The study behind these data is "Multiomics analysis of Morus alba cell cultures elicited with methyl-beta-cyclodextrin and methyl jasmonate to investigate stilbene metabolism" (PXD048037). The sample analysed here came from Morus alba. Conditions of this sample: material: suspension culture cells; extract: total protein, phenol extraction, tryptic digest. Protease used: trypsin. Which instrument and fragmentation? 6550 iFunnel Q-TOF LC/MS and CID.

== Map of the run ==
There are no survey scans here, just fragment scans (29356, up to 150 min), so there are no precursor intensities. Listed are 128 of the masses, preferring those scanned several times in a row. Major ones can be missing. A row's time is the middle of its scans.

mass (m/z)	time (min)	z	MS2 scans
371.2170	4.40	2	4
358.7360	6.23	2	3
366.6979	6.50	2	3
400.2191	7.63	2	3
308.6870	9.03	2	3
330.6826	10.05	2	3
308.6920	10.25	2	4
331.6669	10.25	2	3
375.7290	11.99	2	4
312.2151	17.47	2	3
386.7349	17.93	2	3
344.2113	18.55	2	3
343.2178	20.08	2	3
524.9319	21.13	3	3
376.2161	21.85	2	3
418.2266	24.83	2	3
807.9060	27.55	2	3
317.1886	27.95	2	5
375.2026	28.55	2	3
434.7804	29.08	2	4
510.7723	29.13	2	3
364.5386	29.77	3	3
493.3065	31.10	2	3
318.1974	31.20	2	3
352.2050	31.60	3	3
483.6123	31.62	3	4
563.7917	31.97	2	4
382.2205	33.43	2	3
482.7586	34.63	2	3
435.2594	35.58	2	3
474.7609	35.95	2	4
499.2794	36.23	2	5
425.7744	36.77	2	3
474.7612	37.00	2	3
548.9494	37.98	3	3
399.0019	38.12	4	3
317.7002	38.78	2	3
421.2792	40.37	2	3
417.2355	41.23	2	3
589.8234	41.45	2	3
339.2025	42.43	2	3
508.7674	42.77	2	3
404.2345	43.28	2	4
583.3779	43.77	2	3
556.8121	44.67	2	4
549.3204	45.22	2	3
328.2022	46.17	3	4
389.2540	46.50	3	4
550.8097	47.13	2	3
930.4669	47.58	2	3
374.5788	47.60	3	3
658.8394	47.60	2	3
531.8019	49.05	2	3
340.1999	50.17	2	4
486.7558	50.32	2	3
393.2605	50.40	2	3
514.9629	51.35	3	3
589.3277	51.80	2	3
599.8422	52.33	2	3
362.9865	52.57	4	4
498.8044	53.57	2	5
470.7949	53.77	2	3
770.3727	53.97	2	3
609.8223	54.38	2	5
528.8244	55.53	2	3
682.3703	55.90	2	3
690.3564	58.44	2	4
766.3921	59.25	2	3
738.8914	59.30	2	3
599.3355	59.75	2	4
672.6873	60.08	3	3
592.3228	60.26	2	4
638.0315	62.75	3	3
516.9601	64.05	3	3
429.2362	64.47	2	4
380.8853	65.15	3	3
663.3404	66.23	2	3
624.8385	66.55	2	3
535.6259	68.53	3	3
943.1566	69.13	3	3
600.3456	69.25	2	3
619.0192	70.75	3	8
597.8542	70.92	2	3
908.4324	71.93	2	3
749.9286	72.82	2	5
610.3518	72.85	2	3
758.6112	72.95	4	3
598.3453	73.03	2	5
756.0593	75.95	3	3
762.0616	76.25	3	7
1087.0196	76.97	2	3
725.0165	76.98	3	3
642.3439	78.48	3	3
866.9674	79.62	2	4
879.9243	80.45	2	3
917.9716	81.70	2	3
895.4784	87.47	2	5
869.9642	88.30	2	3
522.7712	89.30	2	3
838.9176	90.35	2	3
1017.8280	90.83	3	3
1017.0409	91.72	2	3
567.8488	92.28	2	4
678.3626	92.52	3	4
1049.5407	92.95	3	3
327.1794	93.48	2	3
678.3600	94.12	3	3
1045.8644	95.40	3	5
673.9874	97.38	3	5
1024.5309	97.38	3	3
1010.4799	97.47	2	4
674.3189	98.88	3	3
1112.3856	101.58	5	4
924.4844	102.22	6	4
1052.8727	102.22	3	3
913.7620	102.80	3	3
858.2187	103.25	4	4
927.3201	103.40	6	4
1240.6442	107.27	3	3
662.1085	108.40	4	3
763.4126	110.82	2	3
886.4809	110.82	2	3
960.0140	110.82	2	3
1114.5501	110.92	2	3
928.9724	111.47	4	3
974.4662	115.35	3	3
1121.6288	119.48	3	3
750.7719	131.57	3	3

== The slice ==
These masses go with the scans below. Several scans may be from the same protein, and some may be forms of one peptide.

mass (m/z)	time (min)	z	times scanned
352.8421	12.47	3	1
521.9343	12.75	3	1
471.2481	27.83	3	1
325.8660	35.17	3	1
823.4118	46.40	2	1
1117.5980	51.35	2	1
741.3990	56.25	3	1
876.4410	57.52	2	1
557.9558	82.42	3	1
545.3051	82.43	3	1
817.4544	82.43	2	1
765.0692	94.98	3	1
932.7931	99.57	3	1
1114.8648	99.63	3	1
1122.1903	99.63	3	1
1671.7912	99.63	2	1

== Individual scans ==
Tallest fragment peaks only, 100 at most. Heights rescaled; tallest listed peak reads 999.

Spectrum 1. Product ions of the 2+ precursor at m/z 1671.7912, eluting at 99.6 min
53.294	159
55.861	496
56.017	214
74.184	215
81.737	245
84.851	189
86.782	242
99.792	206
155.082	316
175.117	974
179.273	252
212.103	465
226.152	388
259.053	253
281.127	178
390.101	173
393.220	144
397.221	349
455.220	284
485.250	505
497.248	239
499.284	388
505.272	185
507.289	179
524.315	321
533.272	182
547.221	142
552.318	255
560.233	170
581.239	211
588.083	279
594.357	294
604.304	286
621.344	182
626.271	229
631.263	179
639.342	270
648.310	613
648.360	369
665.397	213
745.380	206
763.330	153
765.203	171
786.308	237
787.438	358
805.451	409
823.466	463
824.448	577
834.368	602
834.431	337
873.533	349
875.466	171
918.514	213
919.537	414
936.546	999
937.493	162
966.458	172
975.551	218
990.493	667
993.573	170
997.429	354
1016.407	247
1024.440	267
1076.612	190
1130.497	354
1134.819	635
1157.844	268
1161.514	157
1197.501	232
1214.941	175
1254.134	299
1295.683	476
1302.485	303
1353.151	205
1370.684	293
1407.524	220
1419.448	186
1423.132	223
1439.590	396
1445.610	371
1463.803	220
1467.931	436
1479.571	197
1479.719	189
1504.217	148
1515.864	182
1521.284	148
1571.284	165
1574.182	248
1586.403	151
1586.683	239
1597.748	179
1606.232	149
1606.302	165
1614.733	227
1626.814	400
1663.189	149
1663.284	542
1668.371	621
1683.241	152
Candidates, best first:
1) GGPGVASILAIGTSNPSNYFNQAEYADYYFR 90%
Protein: a variant or close relative of Stilbene synthase 4 (STS4, A0A1B2LQU7, Morus notabilis)
Fragment matches: y1 175.117, b3 212.103, y3 485.250, b8-18 621.344, b8 639.342, y4 648.310, y5 763.330, b10-18 805.451, b10 823.466, y6 834.368, b11 936.546, b12-18 975.551, b12 993.573, y7 997.429, y16^2 1024.440, b13-18 1076.612, y9 1197.501, b15 1295.683, y11 1439.590, y12 1586.683, y29-17^2 1606.232, y29^2 1614.733, precursor-17^2 1663.284

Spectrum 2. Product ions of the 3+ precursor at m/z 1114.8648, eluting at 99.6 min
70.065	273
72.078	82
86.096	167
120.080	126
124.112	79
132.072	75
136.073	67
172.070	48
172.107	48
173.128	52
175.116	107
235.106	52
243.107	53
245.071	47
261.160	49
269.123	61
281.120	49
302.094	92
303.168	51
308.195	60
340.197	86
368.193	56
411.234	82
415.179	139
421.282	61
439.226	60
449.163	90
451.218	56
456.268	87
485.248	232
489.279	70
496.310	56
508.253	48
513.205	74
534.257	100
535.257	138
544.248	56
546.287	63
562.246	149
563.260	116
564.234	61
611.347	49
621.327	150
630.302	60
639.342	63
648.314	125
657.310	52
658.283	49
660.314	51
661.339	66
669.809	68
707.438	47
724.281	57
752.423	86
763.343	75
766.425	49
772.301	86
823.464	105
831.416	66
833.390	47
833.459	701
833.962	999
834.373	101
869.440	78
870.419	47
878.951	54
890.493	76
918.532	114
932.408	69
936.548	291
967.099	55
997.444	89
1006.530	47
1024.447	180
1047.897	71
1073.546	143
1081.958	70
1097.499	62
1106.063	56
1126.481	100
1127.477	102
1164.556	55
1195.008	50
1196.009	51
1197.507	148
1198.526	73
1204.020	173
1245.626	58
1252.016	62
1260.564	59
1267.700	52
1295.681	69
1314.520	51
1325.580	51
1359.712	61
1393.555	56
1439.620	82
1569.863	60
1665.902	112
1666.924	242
Same neutral mass as scan 1, at another charge and at about the same time. Recurring here: that scan's y3, y4, y5, y6, y7, y9, y11 and y16^2.
Candidates, best first:
1) GGPGVASILAIGTSNPSNYFNQAEYADYYFR 99%
Protein: a variant or close relative of Stilbene synthase 4 (STS4, A0A1B2LQU7, Morus notabilis)
Fragment matches: immonium P 70.065, immonium V 72.078, immonium L/I 86.096, immonium F 120.080, immonium Y 136.073, y1 175.116, b4 269.123, a5 340.197, b5 368.193, a6 411.234, b6 439.226, y3 485.248, b7-18 508.253, a8 611.347, b8-18 621.327, y4-18 630.302, b8 639.342, y4 648.314, b9 752.423, y5 763.343, b10 823.464, y6 834.373, b11-18 918.532, y14^2 932.408, b11 936.548, y7 997.444, y16^2 1024.447, y8 1126.481, y8 isotope 1127.477, y20-18^2 1195.008, y9 1197.507, y20^2 1204.020, y21^2 1260.564, a15 1267.700, b15 1295.681, y10 1325.580, y11 1439.620
Probably co-isolated: FDEGLPPILTALEVQDNSIR, charge 2, m/z 1114.08; its peaks: b4 449.163, y4 489.279, b5 562.246, b8 869.440, y15 1665.902

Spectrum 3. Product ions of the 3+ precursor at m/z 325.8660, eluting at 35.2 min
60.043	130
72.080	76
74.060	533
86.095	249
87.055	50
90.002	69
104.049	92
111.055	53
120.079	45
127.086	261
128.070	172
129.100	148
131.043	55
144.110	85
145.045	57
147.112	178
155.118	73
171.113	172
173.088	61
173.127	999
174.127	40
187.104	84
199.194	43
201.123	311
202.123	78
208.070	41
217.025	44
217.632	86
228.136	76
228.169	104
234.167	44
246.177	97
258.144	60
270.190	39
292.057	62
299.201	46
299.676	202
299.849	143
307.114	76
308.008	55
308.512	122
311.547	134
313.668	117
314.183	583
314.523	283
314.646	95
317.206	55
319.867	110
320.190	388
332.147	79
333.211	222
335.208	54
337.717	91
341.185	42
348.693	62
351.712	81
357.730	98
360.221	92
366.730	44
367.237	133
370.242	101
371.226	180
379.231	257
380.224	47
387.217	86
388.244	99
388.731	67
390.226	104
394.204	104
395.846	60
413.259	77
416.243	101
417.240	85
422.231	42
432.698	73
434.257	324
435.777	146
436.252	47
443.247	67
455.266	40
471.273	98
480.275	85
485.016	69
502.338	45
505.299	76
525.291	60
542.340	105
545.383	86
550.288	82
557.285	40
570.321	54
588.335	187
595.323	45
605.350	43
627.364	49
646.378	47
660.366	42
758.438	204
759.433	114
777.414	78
Candidates, best first:
1) SLGLK(carb)TSVK 90%
Protein: Stilbene synthase 4 (STS4, A0A1B2LQU7, Morus notabilis)
Fragment matches: a1 60.043, immonium V 72.080, y1^2 74.060, immonium L/I 86.095, y1-18 129.100, y1 147.112, internal-LG 171.113, a2 173.127, b2 201.123, y4^2 217.632, y2-18 228.169, y2 246.177, b3 258.144, precursor-18^3 319.867, precursor-17^3 320.190, y3 333.211, b4 371.226, y7-18^2 379.231, y7^2 388.244, y4-18 416.243, y4-17 417.240, y4 434.257, y8-18^2 435.777, b5-17 525.291, y5-17 588.335, y5 605.350, y7-17 758.438

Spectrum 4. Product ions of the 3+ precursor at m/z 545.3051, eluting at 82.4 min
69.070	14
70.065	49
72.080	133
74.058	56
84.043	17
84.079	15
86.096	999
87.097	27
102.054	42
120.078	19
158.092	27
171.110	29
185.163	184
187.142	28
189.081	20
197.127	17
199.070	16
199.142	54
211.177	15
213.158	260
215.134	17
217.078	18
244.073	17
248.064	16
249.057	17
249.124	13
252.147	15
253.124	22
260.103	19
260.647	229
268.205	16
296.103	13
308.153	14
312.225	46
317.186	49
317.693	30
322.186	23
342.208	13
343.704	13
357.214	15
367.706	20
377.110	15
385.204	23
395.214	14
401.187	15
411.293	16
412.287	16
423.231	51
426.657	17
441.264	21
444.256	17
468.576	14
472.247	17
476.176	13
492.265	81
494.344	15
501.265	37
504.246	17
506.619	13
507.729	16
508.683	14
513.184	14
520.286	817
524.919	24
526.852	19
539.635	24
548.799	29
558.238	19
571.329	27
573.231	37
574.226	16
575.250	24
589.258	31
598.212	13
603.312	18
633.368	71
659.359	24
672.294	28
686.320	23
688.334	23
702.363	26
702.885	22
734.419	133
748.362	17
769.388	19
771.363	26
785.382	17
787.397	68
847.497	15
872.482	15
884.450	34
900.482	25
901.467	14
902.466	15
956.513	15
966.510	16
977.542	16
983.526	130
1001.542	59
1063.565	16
Candidates, best first:
1) VLVVC(cam)SELTIPTFR 99%
Protein: Stilbene synthase 4 (STS4, A0A1B2LQU7, Morus notabilis)
Fragment matches: immonium P 70.065, immonium V 72.080, immonium T 74.058, immonium E-18 84.043, immonium L/I 86.096, immonium E 102.054, immonium F 120.078, y1-17 158.092, a2 185.163, internal-VV 199.142, b2 213.158, internal-VC(cam) 260.103, y4^2 260.647, b3 312.225, y5^2 317.186, y2 322.186, y6^2 367.706, internal-C(cam)SE 377.110, b4 411.293, y3 423.231, internal-VC(cam)SE 476.176, y4 520.286, precursor-17^3 539.635, b5 571.329, y10-18^2 603.312, y5 633.368, y12-18^2 702.363, y6 734.419, b7-18 769.388, b7 787.397, y7 847.497, a8 872.482, b8 900.482, b9-18 983.526, b9 1001.542, y9 1063.565

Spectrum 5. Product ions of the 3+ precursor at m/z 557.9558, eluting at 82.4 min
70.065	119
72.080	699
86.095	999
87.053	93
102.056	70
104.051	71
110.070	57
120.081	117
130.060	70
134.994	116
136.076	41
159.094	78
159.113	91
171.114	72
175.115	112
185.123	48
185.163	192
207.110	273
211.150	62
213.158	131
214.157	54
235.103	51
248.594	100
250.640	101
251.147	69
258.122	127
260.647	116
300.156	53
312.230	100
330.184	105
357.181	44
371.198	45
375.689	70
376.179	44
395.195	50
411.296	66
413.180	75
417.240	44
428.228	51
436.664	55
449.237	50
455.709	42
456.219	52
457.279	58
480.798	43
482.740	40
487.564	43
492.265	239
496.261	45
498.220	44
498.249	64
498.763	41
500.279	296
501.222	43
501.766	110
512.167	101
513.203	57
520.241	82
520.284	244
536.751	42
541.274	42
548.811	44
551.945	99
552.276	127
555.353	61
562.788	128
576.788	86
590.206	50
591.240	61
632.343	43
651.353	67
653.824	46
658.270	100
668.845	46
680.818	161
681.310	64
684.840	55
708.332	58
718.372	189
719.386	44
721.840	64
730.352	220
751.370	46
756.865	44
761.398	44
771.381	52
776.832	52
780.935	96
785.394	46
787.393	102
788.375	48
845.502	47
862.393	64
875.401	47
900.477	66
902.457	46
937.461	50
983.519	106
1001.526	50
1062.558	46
Candidates, best first: unknown

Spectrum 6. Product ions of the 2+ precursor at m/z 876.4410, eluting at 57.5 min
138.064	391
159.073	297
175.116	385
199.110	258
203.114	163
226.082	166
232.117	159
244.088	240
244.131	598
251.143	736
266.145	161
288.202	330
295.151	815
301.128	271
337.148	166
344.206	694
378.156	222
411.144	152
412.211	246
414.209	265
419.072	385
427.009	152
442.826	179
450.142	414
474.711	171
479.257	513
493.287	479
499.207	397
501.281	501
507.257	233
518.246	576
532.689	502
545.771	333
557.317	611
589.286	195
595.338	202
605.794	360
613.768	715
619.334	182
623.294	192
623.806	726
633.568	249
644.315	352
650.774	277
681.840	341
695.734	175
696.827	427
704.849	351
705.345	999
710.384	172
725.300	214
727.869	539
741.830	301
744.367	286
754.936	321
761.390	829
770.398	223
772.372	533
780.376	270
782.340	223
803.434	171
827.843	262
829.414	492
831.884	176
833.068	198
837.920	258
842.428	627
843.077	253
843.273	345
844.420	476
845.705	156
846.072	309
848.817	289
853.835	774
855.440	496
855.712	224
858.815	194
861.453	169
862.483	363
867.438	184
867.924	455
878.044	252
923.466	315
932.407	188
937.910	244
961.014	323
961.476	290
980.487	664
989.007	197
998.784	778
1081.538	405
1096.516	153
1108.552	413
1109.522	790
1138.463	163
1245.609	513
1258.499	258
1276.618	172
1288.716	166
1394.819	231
Candidates, best first:
1) VMLYHQGCFAGGTVLR 99%
Protein: Stilbene synthase 4 (STS4, A0A1B2LQU7, Morus notabilis)
Fragment matches: y1 175.116, y2 288.202, b3 344.206, internal-LYH 414.209, b4 507.257, y11-18^2 545.771, b5 644.315, y13^2 704.849, y14^2 761.390, b6 772.372, b15-18^2 780.376, y8-17 803.434, b7 829.414, precursor-18^2 867.438, precursor-17^2 867.924, y9 923.466, b8 932.407, y10 980.487, y11 1108.552, y12 1245.609

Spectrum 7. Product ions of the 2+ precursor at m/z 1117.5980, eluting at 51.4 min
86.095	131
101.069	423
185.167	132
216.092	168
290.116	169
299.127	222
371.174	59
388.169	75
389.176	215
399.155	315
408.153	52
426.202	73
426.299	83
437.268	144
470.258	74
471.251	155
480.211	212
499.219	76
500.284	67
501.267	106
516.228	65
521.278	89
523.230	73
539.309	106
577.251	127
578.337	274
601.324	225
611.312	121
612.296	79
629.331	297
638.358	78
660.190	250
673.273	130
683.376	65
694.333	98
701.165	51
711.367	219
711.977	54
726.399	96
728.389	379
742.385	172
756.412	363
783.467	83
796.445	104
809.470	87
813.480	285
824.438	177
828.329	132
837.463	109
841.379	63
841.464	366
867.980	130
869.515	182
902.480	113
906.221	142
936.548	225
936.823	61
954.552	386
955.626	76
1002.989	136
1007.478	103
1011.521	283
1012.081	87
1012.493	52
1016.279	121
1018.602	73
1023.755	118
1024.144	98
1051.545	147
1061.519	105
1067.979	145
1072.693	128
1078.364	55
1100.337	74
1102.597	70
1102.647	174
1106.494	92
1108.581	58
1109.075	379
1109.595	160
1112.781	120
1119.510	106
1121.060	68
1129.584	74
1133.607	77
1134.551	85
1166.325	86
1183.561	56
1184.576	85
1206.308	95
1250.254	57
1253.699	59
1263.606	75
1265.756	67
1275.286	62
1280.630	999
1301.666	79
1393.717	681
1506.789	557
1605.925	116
Candidates, best first:
1) LVSNSQVILPNSENTVGGHLR 90%
Protein: a variant or close relative of Stilbene synthase 4 (STS4, A0A1B2LQU7, Morus notabilis)
Fragment matches: immonium L/I 86.095, immonium Q 101.069, a2 185.167, b5 501.267, y5 539.309, b6-18 611.312, b6-17 612.296, b6 629.331, b7-17 711.367, b7 728.389, a8 813.480, b8-17 824.438, b8 841.464, y17-17^2 902.480, b9-18 936.548, b9 954.552, y19-17^2 1002.989, y19^2 1011.521, y10-18 1051.545, precursor-18^2 1108.581, precursor-17^2 1109.075, y11 1183.561, y12-17 1263.606, y12 1280.630, y13 1393.717, y14 1506.789

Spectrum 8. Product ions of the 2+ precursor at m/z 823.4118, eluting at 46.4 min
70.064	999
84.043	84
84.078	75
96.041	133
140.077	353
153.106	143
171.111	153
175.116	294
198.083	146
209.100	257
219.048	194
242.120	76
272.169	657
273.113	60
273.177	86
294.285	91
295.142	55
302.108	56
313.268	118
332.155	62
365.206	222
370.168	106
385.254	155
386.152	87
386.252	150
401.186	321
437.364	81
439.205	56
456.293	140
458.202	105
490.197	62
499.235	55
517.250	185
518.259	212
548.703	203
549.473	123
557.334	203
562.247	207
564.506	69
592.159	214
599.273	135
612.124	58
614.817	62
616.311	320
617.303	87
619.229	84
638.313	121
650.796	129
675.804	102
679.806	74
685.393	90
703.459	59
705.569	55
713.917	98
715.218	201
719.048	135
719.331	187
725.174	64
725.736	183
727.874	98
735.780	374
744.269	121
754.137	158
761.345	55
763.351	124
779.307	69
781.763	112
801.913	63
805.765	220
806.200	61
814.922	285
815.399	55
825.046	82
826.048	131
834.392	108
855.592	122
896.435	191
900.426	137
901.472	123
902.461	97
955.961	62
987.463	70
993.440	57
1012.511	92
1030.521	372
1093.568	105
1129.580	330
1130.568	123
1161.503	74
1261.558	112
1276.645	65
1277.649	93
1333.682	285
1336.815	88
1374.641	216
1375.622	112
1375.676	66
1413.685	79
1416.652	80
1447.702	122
Candidates, best first:
1) PTNGFVEESQTAIPR 99%
Protein: a variant or close relative of Stilbene synthase 4 (STS4, A0A1B2LQU7, Morus notabilis)
Fragment matches: immonium P 70.064, immonium E-18 84.043, a2 171.111, y1 175.116, y2 272.169, b3-18 295.142, b4 370.168, y3 385.254, y4 456.293, b5-18 499.235, b5 517.250, y5 557.334, b6-17 599.273, b6 616.311, y6 685.393, y8 901.472, y9-18 1012.511, y9 1030.521, y10 1129.580, b12 1261.558, y11 1276.645, y11 isotope 1277.649, y12 1333.682, b13 1374.641, y13 1447.702

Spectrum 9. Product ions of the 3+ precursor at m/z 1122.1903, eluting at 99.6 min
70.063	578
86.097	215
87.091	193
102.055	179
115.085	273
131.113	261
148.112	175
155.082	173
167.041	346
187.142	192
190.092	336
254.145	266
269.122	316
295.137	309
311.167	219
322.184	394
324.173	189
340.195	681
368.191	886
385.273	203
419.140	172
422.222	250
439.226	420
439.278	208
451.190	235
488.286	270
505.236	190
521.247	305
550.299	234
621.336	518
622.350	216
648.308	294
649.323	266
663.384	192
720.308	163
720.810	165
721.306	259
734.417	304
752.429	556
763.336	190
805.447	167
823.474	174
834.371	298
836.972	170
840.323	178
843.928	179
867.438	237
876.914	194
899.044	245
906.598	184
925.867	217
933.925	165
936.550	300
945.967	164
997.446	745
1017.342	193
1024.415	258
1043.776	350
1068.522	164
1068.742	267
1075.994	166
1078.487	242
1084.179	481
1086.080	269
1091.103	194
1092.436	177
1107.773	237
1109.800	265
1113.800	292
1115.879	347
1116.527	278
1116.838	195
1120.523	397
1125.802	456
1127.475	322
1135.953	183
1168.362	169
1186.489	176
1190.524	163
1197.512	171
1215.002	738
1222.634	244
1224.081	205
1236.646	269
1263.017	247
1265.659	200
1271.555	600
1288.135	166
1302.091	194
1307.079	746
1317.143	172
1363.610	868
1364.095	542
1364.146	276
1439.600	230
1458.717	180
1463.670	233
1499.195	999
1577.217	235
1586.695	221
Candidates, best first: unidentified

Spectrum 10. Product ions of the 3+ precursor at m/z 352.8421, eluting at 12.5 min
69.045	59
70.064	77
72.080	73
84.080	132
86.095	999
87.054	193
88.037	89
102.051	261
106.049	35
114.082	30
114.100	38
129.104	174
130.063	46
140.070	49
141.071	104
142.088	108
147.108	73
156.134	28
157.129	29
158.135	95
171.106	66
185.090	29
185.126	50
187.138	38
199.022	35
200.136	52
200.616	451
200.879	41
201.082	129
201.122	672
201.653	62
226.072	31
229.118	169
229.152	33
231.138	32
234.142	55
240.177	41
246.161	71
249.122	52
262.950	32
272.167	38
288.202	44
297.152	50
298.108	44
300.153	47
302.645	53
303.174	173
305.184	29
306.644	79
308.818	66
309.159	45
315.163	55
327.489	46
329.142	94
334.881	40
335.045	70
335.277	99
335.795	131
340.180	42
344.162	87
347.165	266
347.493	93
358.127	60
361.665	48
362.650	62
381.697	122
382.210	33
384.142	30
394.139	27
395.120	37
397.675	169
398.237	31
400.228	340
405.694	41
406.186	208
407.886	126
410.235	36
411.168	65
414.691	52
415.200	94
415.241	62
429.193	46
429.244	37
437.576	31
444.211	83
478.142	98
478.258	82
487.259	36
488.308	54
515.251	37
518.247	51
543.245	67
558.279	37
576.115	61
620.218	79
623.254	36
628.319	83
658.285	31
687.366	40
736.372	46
Candidates, best first:
1) DLAENNPGAR 98%
Protein: Stilbene synthase 4 (STS4, A0A1B2LQU7, Morus notabilis)
Fragment matches: immonium P 70.064, immonium L/I 86.095, immonium N 87.054, a1 88.037, y4^2 200.616, a2 201.122, b2 229.118, y5-17^2 249.122, b3 300.153, y3 303.174, precursor-17^3 347.165, y4 400.228, y8-18^2 405.694, y8-17^2 406.186, y8^2 414.691, b4 429.193, b5 543.245, y6 628.319

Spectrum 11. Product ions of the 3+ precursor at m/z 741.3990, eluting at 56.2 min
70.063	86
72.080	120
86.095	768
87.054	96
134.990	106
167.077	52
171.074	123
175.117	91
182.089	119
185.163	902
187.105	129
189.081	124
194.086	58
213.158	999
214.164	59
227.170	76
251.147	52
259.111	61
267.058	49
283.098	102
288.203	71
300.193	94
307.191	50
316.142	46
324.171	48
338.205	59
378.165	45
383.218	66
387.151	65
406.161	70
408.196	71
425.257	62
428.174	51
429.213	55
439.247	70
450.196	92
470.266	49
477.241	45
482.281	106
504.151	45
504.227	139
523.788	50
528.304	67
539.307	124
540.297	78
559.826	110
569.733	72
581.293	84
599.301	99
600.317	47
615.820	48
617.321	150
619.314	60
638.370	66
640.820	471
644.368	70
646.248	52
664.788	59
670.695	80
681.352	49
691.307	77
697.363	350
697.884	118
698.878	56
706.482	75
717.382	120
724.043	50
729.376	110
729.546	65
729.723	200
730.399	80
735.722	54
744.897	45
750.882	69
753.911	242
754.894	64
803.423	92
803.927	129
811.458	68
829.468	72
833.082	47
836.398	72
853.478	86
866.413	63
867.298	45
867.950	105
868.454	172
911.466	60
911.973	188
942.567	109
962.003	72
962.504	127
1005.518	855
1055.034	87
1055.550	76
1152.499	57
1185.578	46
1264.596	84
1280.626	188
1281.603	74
Candidates, best first:
1) LVSTSEVILPNSENTVGGHLR 99%
Protein: a variant or close relative of Stilbene synthase 4 (STS4, A0A1B2LQU7, Morus notabilis)
Fragment matches: immonium P 70.063, immonium V 72.080, immonium L/I 86.095, immonium N 87.054, y1 175.117, a2 185.163, b2 213.158, y2 288.203, b3 300.193, y3 425.257, internal-PNSE 428.174, b5-18 470.266, y4 482.281, y5 539.307, b6-18 599.301, b6 617.321, y6 638.370, y12^2 640.820, y13^2 697.363, precursor-17^3 735.722, y14-18^2 744.897, y14^2 753.911, b8-18 811.458, b8 829.468, y8 853.478, y16^2 867.950, y16^2 isotope 868.454, y17^2 911.466, b9 942.567, y18^2 962.003, y18^2 isotope 962.504, y19^2 1005.518, y20^2 1055.034, y12 1280.626

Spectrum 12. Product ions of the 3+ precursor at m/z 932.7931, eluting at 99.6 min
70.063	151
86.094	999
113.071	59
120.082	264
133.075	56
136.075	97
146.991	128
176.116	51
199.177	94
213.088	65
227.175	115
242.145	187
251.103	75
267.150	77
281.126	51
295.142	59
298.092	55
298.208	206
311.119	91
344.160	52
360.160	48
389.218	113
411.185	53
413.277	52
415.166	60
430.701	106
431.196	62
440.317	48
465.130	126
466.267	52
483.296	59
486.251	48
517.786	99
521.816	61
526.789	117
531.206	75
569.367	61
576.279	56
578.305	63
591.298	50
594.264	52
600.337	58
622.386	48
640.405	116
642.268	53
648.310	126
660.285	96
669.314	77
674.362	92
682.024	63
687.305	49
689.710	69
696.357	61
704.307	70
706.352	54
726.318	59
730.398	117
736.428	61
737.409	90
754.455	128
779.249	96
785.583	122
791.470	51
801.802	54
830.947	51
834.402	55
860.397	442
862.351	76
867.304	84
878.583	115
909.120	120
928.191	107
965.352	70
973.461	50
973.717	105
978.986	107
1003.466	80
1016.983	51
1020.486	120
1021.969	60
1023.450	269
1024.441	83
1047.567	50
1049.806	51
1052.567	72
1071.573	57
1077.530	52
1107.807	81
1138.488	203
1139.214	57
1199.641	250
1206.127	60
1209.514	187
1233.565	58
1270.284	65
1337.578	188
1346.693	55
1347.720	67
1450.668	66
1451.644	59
Candidates, best first:
1) ILAIGTANPSNFFIQADYPDYYFR 99%
Protein: Stilbene synthase 4 (STS4, A0A1B2LQU7, Morus notabilis)
Fragment matches: immonium P 70.063, immonium L/I 86.094, immonium F 120.082, immonium Y 136.075, a2 199.177, internal-PD 213.088, b2 227.175, internal-FF-28 267.150, internal-FF 295.142, b3 298.208, internal-FIQ 389.218, y6^2 430.701, b6 569.367, b7-18 622.386, b7 640.405, y4 648.310, y10-18^2 660.285, internal-PSNFFI 706.352, b8-18 736.428, b8-17 737.409, b8 754.455, y6 860.397, y16^2 1021.969, y7 1023.450, b11 1052.567, y8 1138.488, b12 1199.641, y9 1209.514, y10 1337.578, b13 1346.693, y11 1450.668

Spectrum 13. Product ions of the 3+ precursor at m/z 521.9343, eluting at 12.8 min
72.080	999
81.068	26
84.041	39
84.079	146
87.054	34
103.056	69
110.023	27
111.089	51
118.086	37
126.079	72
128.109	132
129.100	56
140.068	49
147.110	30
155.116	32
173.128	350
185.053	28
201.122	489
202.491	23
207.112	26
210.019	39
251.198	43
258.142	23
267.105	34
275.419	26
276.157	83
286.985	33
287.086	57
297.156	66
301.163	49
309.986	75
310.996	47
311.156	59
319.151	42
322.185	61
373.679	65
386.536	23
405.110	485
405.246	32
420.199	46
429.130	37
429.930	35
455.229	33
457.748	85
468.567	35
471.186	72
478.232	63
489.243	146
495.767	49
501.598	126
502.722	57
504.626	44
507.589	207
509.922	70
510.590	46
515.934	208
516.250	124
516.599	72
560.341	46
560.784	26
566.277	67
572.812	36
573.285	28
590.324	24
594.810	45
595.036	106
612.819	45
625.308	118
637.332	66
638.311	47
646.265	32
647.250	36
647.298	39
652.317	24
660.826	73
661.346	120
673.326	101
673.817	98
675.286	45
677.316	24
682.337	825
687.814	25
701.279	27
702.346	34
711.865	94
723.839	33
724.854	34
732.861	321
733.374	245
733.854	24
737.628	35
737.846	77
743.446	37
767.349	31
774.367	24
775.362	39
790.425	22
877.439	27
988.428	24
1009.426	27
Candidates, best first:
1) VTNSEDKTELK(carb)EK 85%
Protein: Stilbene synthase 4 (STS4, A0A1B2LQU7, Morus notabilis)
Fragment matches: immonium V 72.080, immonium K-17 84.079, immonium N 87.054, y1-18 129.100, a2 173.128, b2 201.122, y2-18 258.142, y2 276.157, b3-18 297.156, y11^3 455.229, b9^2 502.722, precursor-18^3 515.934, precursor-17^3 516.250, y4 560.341, y9-17^2 573.285, y10^2 625.308, b6 646.265, y11-18^2 673.326, y11-17^2 673.817, y11^2 682.337, y12^2 732.861, b7 774.367, y6 790.425

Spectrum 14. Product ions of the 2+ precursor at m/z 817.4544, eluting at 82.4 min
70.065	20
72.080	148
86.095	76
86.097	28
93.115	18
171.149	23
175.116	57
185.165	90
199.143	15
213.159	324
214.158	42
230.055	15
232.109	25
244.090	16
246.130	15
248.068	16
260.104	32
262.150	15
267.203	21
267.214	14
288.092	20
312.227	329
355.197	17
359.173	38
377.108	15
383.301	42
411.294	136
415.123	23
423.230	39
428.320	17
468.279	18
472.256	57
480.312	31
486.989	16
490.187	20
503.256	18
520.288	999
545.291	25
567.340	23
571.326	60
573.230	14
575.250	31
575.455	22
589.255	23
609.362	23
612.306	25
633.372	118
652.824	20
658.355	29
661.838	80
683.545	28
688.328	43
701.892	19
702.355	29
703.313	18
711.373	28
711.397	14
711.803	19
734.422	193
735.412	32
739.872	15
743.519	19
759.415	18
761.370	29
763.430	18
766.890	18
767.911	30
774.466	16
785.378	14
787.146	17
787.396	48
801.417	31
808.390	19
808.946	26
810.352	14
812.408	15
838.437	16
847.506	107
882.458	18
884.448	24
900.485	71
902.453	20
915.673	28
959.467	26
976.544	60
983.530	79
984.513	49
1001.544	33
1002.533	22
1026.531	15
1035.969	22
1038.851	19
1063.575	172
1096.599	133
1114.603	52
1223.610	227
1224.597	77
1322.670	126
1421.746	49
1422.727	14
The same neutral mass as scan 4, in a different charge state and at about the same time. Shared peaks include scan 4's b8, b9, y3, y4, y5, y6, y7 and y9.
Candidates, best first:
1) VLVVC(cam)SELTIPTFR 99%
Protein: Stilbene synthase 4 (STS4, A0A1B2LQU7, Morus notabilis)
Fragment matches: immonium P 70.065, immonium V 72.080, immonium L/I 86.097, internal-VV-28 171.149, y1 175.116, a2 185.165, internal-VV 199.143, b2 213.159, internal-VC(cam)-28 232.109, internal-C(cam)S 248.068, internal-VC(cam) 260.104, b3 312.227, internal-VVC(cam) 359.173, a4 383.301, b4 411.294, y3 423.230, internal-LVVC(cam) 472.256, y4-17 503.256, y4 520.288, b5 571.326, y10^2 612.306, y5 633.372, y11-18^2 652.824, b6 658.355, y11^2 661.838, y12^2 711.373, y6 734.422, y13-17^2 759.415, y13^2 767.911, b7 787.396, precursor-17^2 808.946, y7 847.506, b8-18 882.458, b8 900.485, y8 976.544, b9-18 983.530, b9 1001.544, y9 1063.575, b10-18 1096.599, b10 1114.603, y10 1223.610, y11 1322.670, y12 1421.746

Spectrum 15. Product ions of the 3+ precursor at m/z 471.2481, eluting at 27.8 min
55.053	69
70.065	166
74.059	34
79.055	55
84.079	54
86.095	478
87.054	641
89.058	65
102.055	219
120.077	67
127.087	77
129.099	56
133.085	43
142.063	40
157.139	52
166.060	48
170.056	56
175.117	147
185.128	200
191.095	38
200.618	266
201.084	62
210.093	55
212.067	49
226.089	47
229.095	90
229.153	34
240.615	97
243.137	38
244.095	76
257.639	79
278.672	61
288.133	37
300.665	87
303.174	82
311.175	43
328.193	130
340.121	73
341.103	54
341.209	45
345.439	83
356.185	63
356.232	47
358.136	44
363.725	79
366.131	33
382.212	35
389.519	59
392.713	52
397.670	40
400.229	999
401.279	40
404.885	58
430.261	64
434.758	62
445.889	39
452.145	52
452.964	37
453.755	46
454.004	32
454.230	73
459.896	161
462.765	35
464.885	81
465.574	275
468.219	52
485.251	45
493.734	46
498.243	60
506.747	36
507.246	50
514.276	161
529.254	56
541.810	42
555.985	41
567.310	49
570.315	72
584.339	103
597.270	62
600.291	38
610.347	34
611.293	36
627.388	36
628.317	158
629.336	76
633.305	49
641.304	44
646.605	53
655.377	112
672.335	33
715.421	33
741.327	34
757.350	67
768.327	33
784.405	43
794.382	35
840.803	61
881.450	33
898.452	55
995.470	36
Compared with scan 10, this peptide measures about 355.22 Da heavier. Shared peaks include that scan's y3, y4, y4^2 and y6. Moved by the same mass: scan 10's b2 to 584.339 (b5 here), b3 to 655.377 (b6 here), b4 to 784.405 (b7 here), b5 to 898.452 (b8 here).
Candidates, best first:
1) IAK(carb)DLAENNPGAR 85%
Protein: Stilbene synthase 4 (STS4, A0A1B2LQU7, Morus notabilis)
Fragment matches: immonium P 70.065, immonium L/I 86.095, immonium N 87.054, immonium E 102.055, y1 175.117, b2 185.128, y4^2 200.618, y5^2 257.639, y3 303.174, b6^2 328.193, internal-ENN-18 340.121, b3 356.232, internal-ENN 358.136, b7^2 392.713, y4 400.229, b4-17 454.230, precursor-17^3 465.574, b9-17^2 498.243, b9^2 506.747, y5 514.276, b5-17 567.310, b5 584.339, y6-17 611.293, y6 628.317, y12-17^2 641.304, b6 655.377, y7 757.350, b7 784.405, b8-17 881.450, b8 898.452, b9-17 995.470

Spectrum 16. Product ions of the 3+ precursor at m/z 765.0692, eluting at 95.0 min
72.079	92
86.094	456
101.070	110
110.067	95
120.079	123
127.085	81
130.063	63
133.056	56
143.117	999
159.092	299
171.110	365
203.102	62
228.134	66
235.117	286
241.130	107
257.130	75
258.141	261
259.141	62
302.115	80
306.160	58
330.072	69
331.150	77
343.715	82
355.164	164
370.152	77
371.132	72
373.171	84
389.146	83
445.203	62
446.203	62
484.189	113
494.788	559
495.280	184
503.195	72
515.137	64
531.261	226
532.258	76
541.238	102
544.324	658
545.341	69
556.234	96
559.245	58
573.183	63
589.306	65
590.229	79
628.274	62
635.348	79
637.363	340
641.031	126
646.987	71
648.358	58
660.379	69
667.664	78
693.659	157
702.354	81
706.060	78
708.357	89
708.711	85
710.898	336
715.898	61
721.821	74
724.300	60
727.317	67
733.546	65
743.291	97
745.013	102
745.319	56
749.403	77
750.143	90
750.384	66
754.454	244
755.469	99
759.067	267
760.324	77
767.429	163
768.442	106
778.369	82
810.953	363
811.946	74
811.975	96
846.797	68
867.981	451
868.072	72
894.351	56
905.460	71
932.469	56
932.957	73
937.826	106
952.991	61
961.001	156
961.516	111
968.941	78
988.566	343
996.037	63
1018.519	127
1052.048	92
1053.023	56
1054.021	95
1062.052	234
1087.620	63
Candidates, best first:
1) GISDWNSLFWVPHPGGAAILR 99%
Protein: a variant or close relative of Stilbene synthase 4 (STS4, A0A1B2LQU7, Morus notabilis)
Fragment matches: immonium V 72.079, immonium L/I 86.094, immonium F 120.079, a2 143.117, immonium W 159.092, b2 171.110, internal-PH 235.117, b3 258.141, internal-DW 302.115, b4-18 355.164, internal-SDW-18 371.132, b4 373.171, internal-SDW 389.146, y10^2 494.788, b5-18 541.238, y11^2 544.324, b5 559.245, y12^2 637.363, y13^2 710.898, b7-17 743.291, y8 754.454, precursor-18^3 759.067, b7 760.324, y14^2 767.429, y15^2 810.953, y16^2 867.981, y17^2 961.001, y10 988.566, y18^2 1018.519, y19-18^2 1053.023, y19^2 1062.052, y11 1087.620

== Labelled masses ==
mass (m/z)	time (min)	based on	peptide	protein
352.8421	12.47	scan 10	DLAENNPGAR	STS4
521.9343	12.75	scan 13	VTNSEDKTELK(carb)EK	STS4
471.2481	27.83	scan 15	IAK(carb)DLAENNPGAR	STS4
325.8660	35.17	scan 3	SLGLK(carb)TSVK	STS4
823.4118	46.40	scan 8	PTNGFVEESQTAIPR	a variant or close relative of STS4
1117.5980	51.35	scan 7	LVSNSQVILPNSENTVGGHLR	a variant or close relative of STS4
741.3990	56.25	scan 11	LVSTSEVILPNSENTVGGHLR	a variant or close relative of STS4
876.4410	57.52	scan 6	VMLYHQGCFAGGTVLR	STS4
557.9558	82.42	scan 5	unlabelled	-
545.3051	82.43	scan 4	VLVVC(cam)SELTIPTFR	STS4
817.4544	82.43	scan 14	VLVVC(cam)SELTIPTFR	STS4
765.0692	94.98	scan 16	GISDWNSLFWVPHPGGAAILR	a variant or close relative of STS4
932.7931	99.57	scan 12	ILAIGTANPSNFFIQADYPDYYFR	STS4
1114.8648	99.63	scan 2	GGPGVASILAIGTSNPSNYFNQAEYADYYFR	a variant or close relative of STS4
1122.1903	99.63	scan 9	unlabelled	-
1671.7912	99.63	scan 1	GGPGVASILAIGTSNPSNYFNQAEYADYYFR	a variant or close relative of STS4

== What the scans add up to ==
- Scans 1, 2, 3, 4, 6, 7, 8, 10, 11, 12, 13, 14, 15 and 16: 12 peptides of Stilbene synthase 4 (STS4, A0A1B2LQU7, Morus notabilis) or of its close relatives.